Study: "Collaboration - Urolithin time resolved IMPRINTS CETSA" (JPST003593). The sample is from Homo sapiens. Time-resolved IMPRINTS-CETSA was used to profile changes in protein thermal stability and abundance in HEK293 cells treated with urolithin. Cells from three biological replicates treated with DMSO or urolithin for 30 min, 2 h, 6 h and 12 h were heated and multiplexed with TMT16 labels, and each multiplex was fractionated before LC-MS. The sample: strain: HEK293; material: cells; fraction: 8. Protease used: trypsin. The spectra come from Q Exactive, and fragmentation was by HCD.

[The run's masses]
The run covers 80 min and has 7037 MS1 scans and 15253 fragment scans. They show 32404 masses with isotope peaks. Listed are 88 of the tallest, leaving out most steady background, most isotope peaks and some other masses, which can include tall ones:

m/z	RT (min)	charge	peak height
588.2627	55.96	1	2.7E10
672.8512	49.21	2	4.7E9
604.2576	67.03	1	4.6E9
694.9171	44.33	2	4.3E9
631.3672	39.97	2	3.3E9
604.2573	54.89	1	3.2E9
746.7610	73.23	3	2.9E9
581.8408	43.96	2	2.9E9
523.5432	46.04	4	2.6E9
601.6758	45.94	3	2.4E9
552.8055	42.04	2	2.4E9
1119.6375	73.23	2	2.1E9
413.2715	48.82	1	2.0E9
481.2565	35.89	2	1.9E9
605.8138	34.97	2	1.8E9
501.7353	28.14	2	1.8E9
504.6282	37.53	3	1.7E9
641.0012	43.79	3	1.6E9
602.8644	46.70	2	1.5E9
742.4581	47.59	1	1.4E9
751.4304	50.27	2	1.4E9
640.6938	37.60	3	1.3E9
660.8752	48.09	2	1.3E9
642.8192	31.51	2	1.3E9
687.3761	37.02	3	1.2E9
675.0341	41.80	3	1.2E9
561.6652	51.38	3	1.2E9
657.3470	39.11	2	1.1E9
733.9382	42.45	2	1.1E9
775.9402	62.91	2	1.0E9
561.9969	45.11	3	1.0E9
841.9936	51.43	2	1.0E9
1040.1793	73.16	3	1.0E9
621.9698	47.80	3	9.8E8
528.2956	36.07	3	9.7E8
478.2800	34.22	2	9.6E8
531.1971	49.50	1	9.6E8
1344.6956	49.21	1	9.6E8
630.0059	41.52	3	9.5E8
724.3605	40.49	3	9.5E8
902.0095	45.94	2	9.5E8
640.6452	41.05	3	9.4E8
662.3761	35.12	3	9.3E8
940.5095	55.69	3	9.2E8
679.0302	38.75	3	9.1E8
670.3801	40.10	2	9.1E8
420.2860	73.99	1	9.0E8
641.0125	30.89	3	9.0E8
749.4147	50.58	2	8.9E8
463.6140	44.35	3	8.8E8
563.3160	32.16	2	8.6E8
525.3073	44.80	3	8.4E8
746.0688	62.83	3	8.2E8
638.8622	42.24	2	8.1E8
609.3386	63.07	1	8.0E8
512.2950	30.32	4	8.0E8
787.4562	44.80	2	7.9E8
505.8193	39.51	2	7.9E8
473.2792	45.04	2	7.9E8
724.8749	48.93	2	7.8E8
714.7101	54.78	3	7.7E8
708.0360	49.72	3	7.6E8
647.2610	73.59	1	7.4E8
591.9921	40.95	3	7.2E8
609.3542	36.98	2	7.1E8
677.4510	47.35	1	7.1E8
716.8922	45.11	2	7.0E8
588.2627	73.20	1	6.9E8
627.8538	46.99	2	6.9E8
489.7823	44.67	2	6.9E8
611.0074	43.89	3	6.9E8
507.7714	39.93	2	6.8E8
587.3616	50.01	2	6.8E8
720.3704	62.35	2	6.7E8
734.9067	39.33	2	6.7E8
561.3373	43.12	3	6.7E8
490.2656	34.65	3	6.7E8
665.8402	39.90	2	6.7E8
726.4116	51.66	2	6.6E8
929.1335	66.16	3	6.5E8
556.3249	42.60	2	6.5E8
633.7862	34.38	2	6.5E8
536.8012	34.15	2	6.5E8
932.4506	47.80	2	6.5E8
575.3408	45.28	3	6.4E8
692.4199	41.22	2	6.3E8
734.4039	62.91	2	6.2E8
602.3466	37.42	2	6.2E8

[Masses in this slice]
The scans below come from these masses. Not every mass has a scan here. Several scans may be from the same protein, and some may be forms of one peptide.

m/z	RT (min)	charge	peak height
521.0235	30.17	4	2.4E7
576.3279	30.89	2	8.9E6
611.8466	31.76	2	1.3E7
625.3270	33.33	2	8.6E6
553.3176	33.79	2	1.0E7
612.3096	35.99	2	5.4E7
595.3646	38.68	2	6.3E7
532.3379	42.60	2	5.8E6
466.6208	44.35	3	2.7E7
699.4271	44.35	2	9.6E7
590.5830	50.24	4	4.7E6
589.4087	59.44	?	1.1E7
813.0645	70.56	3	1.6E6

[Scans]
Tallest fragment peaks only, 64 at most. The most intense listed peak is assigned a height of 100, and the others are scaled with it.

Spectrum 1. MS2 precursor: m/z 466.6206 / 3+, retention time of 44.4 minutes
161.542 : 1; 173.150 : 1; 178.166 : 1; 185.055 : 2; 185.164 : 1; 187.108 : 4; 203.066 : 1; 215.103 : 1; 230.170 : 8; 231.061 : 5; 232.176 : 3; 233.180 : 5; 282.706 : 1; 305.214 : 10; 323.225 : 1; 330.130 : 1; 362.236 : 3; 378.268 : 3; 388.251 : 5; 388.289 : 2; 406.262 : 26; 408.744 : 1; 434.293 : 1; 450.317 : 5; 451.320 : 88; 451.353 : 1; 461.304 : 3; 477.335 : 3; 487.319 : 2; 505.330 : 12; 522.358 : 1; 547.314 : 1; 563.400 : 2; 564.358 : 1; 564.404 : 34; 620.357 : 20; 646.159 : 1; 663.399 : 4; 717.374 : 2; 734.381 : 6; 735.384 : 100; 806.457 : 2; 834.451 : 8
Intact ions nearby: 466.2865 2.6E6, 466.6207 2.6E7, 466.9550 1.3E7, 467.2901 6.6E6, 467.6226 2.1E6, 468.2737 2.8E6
Possible sequences:
1. [TMTpro]-TVDDVIK[TMTpro] (confidence 0.98)
From: Charged multivesicular body protein 2b (CHMP2B, Q9UQN3)
Fragment ions: 187.108 int VD-CO, 203.066 int DD-CO, 215.103 int VD, 231.061 int DD, 282.706 y2++, 305.214 tag ion, 330.130 int VDD, 378.268 a1, 406.262 b1, 434.293 y1-NH3, 451.320 y1, 477.335 a2, 487.319 b2-H2O, 505.330 b2, 564.404 y2, 620.357 b3, 717.374 b4-H2O, 735.384 b4, 806.457 a5, 834.451 b5

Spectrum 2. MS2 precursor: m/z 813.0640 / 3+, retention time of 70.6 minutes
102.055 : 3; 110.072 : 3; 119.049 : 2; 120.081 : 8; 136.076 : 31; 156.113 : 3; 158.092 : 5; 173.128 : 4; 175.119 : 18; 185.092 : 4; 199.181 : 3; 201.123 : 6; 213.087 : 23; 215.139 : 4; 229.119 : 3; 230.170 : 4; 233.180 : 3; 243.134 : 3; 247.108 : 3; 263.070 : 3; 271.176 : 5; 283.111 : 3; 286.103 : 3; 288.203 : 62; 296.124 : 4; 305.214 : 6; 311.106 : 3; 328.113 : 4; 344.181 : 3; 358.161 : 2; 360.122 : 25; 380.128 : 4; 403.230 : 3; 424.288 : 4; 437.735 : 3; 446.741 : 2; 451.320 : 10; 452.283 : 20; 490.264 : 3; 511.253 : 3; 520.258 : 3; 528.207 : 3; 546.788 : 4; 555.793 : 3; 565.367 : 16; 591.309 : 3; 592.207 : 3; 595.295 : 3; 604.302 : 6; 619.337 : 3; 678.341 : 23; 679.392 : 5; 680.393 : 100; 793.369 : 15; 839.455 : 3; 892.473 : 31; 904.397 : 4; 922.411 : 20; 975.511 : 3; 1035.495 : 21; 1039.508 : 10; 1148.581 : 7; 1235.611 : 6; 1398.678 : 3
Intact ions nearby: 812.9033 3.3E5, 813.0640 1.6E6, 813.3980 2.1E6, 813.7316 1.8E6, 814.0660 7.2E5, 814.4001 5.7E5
Possible sequences:
1. [TMTpro]-FLDPDM[Oxidation]YSLLEDSTSDLR (confidence 0.99)
From: GPN-loop GTPase 3 (GPN3, Q9UHW5)
Fragment ions: 102.055 imm. E, 120.081 imm. F, 136.076 imm. Y, 158.092 y1-NH3, 173.128 int SL-CO, 175.119 y1, 185.092 int DP-CO, 201.123 int SL, 213.087 int DP, 215.139 int LE-CO, 229.119 int LD, 243.134 int LE, 263.070 int DM[Oxidation], 271.176 y2-NH3, 283.111 int M[Oxidation]Y-CO, 288.203 y2, 305.214 tag ion, 311.106 int M[Oxidation]Y, 328.113 int DPD, 358.161 int LED, 360.122 int PDM[Oxidation], 403.230 y3, 424.288 a1, 452.283 b1, 490.264 y4, 565.367 b2, 591.309 y5, 678.341 y6, 680.393 b3, 793.369 y7, 892.473 b5, 904.397 y8-H2O, 922.411 y8, 975.511 b6-CH4SO, 1035.495 y9, 1039.508 b6, 1148.581 y10, 1235.611 y11, 1398.678 y12

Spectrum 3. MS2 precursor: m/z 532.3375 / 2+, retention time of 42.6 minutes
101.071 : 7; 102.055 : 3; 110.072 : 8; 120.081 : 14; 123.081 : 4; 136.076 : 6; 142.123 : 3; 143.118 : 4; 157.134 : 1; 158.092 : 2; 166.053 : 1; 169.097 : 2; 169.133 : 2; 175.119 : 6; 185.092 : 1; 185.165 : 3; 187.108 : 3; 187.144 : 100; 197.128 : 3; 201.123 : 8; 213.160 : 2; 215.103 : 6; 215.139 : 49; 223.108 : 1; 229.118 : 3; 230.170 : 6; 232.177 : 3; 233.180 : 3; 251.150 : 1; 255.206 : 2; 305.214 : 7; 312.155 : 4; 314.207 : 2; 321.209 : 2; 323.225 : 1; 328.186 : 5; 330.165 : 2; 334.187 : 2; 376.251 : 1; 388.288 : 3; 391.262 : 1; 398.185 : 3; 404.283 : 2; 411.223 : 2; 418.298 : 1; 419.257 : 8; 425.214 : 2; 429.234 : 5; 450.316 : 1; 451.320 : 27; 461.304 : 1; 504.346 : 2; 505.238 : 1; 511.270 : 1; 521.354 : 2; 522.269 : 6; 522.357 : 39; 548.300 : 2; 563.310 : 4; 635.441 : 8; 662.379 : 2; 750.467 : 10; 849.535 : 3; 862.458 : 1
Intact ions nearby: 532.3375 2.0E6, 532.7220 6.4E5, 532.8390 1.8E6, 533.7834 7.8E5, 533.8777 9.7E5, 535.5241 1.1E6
Possible sequences:
1. TLVDIAK[TMTpro] (confidence 0.95)
From: T-complex protein 1 subunit eta (CCT7, Q99832) (or a close relative)
Fragment ions: 185.165 int LV-CO, 187.108 int VD-CO, 187.144 a2, 197.128 b2-H2O, 201.123 int DI-CO, 213.160 int LV, 215.103 int VD, 215.139 b2, 229.118 int DI, 305.214 tag ion, 314.207 b3, 328.186 int LVD, 411.223 b4-H2O, 429.234 b4, 451.320 y1, 504.346 y2-H2O, 522.357 y2, 635.441 y3, 750.467 y4, 849.535 y5

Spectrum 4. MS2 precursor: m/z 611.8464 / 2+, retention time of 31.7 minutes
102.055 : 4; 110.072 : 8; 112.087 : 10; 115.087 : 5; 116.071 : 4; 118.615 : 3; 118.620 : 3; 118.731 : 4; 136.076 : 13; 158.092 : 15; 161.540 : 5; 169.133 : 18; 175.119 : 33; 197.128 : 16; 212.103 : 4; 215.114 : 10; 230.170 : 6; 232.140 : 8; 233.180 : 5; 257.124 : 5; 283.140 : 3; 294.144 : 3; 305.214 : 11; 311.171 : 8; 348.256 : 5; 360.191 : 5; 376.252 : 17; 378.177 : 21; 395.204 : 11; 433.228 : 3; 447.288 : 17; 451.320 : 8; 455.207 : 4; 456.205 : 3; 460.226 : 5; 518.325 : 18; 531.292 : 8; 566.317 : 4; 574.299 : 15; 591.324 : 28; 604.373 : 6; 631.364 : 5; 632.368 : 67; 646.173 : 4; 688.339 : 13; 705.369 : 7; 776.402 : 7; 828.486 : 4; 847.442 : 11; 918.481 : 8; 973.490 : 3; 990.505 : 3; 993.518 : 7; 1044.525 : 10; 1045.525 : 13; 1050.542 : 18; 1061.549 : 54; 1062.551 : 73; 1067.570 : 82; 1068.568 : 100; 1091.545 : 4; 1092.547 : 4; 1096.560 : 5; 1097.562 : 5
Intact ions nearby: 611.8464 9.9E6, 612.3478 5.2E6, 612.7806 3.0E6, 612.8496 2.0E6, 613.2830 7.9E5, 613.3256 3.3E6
Possible sequences:
1. [TMTpro]-AAANPVYGR (confidence 0.99)
From: DNA replication licensing factor MCM3 (MCM3, P25205)
Fragment ions: 112.087 imm. R-NH3, 136.076 imm. Y, 158.092 y1-NH3, 175.119 y1, 215.114 y2-NH3, 232.140 y2, 257.124 int AAN, 283.140 int ANP, 305.214 tag ion, 311.171 int NPV, 348.256 a1, 360.191 int PVY, 376.252 b1, 378.177 y3-NH3, 395.204 y3, 447.288 b2, 518.325 b3, 574.299 y5-NH3, 591.324 y5, 604.373 a4, 632.368 b4, 688.339 y6-NH3, 705.369 y6, 776.402 y7, 828.486 b6, 847.442 y8

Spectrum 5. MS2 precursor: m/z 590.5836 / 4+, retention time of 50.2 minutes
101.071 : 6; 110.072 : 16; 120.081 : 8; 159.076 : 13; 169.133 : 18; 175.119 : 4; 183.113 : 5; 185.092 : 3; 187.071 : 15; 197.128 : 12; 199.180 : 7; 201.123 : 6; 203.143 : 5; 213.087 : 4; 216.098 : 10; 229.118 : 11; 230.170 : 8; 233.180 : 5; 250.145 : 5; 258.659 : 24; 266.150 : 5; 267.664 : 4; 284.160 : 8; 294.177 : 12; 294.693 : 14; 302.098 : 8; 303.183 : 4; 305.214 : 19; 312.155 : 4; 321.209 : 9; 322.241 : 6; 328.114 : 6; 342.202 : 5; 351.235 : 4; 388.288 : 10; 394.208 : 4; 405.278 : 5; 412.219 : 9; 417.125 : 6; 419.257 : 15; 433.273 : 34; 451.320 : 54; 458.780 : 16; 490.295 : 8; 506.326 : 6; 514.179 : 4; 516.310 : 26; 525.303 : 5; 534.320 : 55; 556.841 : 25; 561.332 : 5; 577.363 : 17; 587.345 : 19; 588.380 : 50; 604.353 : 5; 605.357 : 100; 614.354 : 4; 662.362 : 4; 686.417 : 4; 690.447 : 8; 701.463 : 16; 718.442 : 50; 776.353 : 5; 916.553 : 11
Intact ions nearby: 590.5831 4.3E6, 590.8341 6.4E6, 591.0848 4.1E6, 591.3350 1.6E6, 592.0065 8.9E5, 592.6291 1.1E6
Possible sequences:
1. [TMTpro]-QTALLDADDPVSQLHK[TMTpro] (confidence 0.99)
From: Recombining binding protein suppressor of hairless (RBPJ, Q06330)
Fragment ions: 101.071 imm. Q, 110.072 imm. H, 159.076 int DA-CO, 169.133 int PV-CO, 185.092 int DP-CO, 187.071 int DA, 197.128 int PV, 201.123 int LD-CO, 213.087 int DP, 216.098 int SQ, 229.118 int LD, 266.150 int PVS-H2O, 284.160 int PVS, 294.693 y2++, 302.098 int DAD, 305.214 tag ion, 312.155 int DPV, 328.114 int DDP, 342.202 int LLD, 351.235 y3++, 405.278 a1, 412.219 int PVSQ, 417.125 int DADD, 433.273 b1, 451.320 y1, 458.780 y5++, 506.326 a2, 516.310 b2-H2O, 525.303 int PVSQL, 534.320 b2, 556.841 y7++, 577.363 a3, 587.345 b3-H2O, 588.380 y2, 605.357 b3, 614.354 y8++, 662.362 int PVSQLH, 690.447 a4, 701.463 y3, 718.442 b4, 916.553 y5

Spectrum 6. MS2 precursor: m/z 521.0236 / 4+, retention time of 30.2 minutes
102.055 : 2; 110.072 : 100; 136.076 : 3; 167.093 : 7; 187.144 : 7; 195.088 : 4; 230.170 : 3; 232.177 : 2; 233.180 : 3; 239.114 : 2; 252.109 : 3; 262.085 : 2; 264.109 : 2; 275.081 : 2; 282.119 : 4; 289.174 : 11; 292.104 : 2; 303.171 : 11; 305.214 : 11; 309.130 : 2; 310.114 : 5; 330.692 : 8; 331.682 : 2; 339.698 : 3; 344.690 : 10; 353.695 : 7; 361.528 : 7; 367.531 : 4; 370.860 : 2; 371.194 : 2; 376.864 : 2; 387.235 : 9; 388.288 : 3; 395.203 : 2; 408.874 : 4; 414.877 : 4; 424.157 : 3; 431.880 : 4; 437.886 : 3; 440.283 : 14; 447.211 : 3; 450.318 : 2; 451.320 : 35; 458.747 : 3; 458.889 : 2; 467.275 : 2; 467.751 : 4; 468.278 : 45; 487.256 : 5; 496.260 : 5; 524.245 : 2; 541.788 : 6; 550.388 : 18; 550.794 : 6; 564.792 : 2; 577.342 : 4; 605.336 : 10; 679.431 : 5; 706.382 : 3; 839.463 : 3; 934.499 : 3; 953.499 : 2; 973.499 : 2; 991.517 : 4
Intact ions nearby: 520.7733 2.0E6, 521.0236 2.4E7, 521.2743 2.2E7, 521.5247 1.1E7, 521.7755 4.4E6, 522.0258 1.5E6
Possible sequences:
1. [TMTpro]-YHTIN[Deamidated]GHNC[Carbamidomethyl]EVK[TMTpro] (confidence 0.98)
From: Heterogeneous nuclear ribonucleoprotein A3 (HNRNPA3, P51991)
Fragment ions: 102.055 imm. E, 110.072 imm. H, 136.076 imm. Y, 167.093 int GH-CO, 195.088 int GH, 239.114 int HT, 252.109 int HN, 275.081 int NC[Carbamidomethyl], 303.171 b2++, 305.214 tag ion, 309.130 int GHN, 310.114 int N[Deamidated]GH, 344.690 b3-H2O++, 353.695 b3++, 376.864 b7+++, 414.877 b8+++, 424.157 int N[Deamidated]GHN, 440.283 a1, 451.320 y1, 458.747 b5-H2O++, 467.751 b5++, 468.278 b1, 487.256 b6-H2O++, 496.260 b6++, 550.388 y2, 564.792 b7++, 577.342 a2, 605.336 b2, 679.431 y3, 706.382 b3, 839.463 y4, 934.499 b5, 953.499 y5, 973.499 b6-H2O, 991.517 b6

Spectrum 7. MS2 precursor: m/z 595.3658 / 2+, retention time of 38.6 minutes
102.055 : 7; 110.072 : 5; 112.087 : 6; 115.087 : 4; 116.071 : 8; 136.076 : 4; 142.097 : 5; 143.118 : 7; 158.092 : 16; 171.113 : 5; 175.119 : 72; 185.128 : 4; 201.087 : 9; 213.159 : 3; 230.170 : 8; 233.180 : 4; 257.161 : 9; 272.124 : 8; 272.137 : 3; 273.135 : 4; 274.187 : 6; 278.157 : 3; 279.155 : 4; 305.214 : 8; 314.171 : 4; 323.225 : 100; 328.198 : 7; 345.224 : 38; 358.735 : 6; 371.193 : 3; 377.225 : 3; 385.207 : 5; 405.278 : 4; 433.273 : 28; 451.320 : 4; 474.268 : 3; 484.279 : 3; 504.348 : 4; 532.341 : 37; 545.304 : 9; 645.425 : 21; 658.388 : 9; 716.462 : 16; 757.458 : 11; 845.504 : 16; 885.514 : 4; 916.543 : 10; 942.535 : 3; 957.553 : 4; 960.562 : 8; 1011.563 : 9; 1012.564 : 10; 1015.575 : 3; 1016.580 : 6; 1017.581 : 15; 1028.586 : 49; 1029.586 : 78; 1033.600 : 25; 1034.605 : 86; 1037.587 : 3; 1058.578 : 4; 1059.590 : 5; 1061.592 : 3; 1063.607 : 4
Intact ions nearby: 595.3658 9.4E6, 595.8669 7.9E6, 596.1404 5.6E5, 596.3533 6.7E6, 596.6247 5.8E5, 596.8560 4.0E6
Possible sequences:
1. [TMTpro]-QVIAEAVR (confidence 0.99)
From: T-complex protein 1 subunit eta (CCT7, Q99832)
Fragment ions: 102.055 imm. E, 112.087 imm. R-NH3, 158.092 y1-NH3, 175.119 y1, 257.161 y2-NH3, 272.124 int AEA, 274.187 y2, 305.214 tag ion, 314.171 int IAE, 328.198 y3-NH3, 345.224 y3, 371.193 int AEAV, 385.207 int IAEA, 405.278 a1, 433.273 b1, 474.268 y4, 504.348 a2, 532.341 b2, 545.304 y5, 645.425 b3, 658.388 y6, 716.462 b4, 757.458 y7, 845.504 b5, 916.543 b6

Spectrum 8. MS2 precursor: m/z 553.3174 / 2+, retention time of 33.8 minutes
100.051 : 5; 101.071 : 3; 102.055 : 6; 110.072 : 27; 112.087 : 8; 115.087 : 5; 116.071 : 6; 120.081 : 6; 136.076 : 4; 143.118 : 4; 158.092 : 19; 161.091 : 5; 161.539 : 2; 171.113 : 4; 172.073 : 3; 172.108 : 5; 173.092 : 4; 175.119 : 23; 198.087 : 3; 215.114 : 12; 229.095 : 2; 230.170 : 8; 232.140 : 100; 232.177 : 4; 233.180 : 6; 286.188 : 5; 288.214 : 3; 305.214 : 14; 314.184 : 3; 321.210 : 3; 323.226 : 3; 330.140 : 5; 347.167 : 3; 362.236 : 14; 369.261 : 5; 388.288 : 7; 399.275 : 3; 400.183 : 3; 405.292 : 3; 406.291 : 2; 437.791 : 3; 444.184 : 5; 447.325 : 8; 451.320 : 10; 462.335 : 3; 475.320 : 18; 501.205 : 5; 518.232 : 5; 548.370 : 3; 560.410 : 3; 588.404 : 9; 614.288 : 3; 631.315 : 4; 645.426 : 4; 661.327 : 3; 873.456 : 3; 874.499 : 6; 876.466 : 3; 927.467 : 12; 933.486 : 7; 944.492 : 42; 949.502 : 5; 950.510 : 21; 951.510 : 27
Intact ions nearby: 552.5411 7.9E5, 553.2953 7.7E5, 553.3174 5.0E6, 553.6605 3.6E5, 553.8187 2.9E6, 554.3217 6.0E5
Possible sequences:
1. [TMTpro]-GIIGNDGR (confidence 0.99)
From: Clustered mitochondria protein homolog (CLUH, O75153)
Fragment ions: 112.087 imm. R-NH3, 143.118 int IG-CO, 158.092 y1-NH3, 171.113 int IG, 172.073 int GN, 175.119 y1, 215.114 y2-NH3, 232.140 y2, 305.214 tag ion, 330.140 y3-NH3, 347.167 y3, 362.236 b1, 400.183 int IGND, 444.184 y4-NH3, 447.325 a2, 475.320 b2, 501.205 y5-NH3, 518.232 y5, 560.410 a3, 588.404 b3, 614.288 y6-NH3, 631.315 y6, 645.426 b4, 874.499 b6

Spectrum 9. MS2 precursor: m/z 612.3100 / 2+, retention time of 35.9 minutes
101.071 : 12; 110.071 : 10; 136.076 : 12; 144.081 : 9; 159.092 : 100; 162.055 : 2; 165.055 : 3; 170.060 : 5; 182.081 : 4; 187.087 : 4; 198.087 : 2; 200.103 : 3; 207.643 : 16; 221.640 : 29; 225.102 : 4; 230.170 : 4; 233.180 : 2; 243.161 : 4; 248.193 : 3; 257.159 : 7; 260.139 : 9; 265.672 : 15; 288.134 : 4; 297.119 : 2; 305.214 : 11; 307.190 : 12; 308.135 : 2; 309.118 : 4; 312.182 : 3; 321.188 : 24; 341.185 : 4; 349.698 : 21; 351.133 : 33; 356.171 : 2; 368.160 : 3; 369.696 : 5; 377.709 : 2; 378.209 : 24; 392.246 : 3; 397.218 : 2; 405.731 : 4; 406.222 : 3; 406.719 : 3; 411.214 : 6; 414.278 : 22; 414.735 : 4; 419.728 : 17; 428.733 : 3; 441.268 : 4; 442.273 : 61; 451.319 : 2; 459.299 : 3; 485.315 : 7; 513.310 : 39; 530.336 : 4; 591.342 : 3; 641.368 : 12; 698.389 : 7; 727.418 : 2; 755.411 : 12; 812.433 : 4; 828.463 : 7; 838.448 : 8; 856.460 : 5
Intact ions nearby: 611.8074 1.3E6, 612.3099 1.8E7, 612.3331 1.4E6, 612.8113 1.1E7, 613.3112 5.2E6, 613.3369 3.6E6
Possible sequences:
1. [TMTpro]-HAQGGTWY (confidence 0.99)
From: T-complex protein 1 subunit eta (CCT7, Q99832)
Fragment ions: 101.071 imm. Q, 110.071 imm. H, 136.076 imm. Y, 159.092 imm. W, 182.081 y1, 200.103 int AQ, 260.139 int TW-CO, 288.134 int TW, 305.214 tag ion, 341.185 b4-NH3++, 349.698 b4++, 368.160 y2, 369.696 b5-NH3++, 378.209 b5++, 414.278 a1, 419.728 b6-H2O++, 428.733 b6++, 442.273 b1, 485.315 a2, 513.310 b2, 641.368 b3, 698.389 b4, 727.418 a5, 755.411 b5, 828.463 a6, 838.448 b6-H2O, 856.460 b6

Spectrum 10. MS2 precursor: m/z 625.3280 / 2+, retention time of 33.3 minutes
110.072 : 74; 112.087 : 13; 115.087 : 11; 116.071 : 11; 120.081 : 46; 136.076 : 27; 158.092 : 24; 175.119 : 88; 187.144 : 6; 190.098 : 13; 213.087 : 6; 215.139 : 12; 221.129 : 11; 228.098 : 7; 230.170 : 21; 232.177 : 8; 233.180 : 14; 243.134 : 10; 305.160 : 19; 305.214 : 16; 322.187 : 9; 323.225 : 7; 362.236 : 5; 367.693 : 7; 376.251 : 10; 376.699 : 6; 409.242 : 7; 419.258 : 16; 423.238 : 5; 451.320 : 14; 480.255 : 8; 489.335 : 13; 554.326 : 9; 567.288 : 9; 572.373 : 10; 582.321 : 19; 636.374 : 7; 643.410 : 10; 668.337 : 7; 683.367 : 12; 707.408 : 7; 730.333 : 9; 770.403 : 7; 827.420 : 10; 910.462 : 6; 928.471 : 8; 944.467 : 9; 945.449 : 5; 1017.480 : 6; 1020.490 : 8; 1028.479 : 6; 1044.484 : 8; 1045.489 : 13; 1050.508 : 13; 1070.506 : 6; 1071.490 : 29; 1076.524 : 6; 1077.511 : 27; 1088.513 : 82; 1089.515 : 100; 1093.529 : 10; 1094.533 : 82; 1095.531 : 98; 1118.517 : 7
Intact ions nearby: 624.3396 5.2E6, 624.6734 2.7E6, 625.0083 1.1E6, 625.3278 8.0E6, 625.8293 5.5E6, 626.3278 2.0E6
Possible sequences:
1. [TMTpro]-GGYTSGTFR (confidence 0.99)
From: DNA replication licensing factor MCM3 (MCM3, P25205)
Fragment ions: 112.087 imm. R-NH3, 120.081 imm. F, 136.076 imm. Y, 158.092 y1-NH3, 175.119 y1, 305.160 y2-NH3, 305.214 tag ion, 322.187 y2, 362.236 b1, 419.258 b2, 423.238 y3, 480.255 y4, 554.326 a3, 567.288 y5, 582.321 b3, 668.337 y6, 683.367 b4, 770.403 b5, 827.420 b6, 910.462 b7-H2O, 928.471 b7

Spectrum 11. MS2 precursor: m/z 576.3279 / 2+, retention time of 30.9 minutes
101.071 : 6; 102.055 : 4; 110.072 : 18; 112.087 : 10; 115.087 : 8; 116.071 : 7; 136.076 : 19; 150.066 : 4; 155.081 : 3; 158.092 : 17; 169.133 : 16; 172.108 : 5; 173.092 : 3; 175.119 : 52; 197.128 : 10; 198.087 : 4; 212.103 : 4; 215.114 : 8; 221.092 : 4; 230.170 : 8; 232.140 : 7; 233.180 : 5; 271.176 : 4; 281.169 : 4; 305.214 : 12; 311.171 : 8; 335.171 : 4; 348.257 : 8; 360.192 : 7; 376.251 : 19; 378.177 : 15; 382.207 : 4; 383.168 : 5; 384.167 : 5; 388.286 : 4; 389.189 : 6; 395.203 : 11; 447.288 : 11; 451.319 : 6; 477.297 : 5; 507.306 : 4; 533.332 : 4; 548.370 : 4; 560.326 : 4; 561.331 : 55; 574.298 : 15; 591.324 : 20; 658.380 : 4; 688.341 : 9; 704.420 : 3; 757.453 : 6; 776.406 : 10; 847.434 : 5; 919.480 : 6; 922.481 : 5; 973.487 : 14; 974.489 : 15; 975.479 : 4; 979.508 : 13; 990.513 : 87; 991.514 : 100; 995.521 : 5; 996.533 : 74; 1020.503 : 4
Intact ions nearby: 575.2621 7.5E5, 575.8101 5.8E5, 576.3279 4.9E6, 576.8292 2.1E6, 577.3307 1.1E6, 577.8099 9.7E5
Against scan 4, the neutral mass is about 71.04 Da lighter. Recurring here: scan 4's b1, b2, y1, y2, y3, y5 and y7. Moved by the same mass: that scan's b4 to 561.331 (b3 here), b6 to 757.453 (b5 here).
Possible sequences:
1. [TMTpro]-AANPVYGR (confidence 0.99)
From: DNA replication licensing factor MCM3 (MCM3, P25205)
Fragment ions: 112.087 imm. R-NH3, 136.076 imm. Y, 158.092 y1-NH3, 175.119 y1, 215.114 y2-NH3, 232.140 y2, 305.214 tag ion, 311.171 int NPV, 348.257 a1, 360.192 int PVY, 376.251 b1, 378.177 y3-NH3, 382.207 int ANPV, 395.203 y3, 447.288 b2, 533.332 a3, 561.331 b3, 574.298 y5-NH3, 591.324 y5, 658.380 b4, 688.341 y6-NH3, 757.453 b5, 776.406 y7

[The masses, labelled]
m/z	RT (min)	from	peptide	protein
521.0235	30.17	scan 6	[TMTpro]-YHTIN[Deamidated]GHNC[Carbamidomethyl]EVK[TMTpro]	HNRNPA3
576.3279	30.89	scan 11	[TMTpro]-AANPVYGR	MCM3
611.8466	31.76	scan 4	[TMTpro]-AAANPVYGR	MCM3
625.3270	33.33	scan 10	[TMTpro]-GGYTSGTFR	MCM3
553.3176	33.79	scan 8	[TMTpro]-GIIGNDGR	CLUH
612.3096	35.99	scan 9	[TMTpro]-HAQGGTWY	CCT7
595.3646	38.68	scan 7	[TMTpro]-QVIAEAVR	CCT7
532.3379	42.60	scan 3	TLVDIAK[TMTpro]	CCT7 (or a close relative)
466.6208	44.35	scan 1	[TMTpro]-TVDDVIK[TMTpro]	CHMP2B
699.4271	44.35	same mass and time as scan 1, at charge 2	[TMTpro]-TVDDVIK[TMTpro]	CHMP2B
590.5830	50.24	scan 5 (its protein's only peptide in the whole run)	[TMTpro]-QTALLDADDPVSQLHK[TMTpro]	RBPJ (rests on one peptide)
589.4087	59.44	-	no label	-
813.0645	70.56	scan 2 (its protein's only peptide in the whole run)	[TMTpro]-FLDPDM[Oxidation]YSLLEDSTSDLR	GPN3 (rests on one peptide)

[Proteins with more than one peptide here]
- Scans 3, 7 and 9: 3 peptides of T-complex protein 1 subunit eta (CCT7, Q99832). These scans cover residues 30-37, 78-84 and 468-475 of its 543 residues. 1 of the peptides could also come from a close relative.
- Scans 4, 10 and 11: 3 peptides of DNA replication licensing factor MCM3 (MCM3, P25205). These scans cover residues 249-257 and 450-458 of its 808 residues.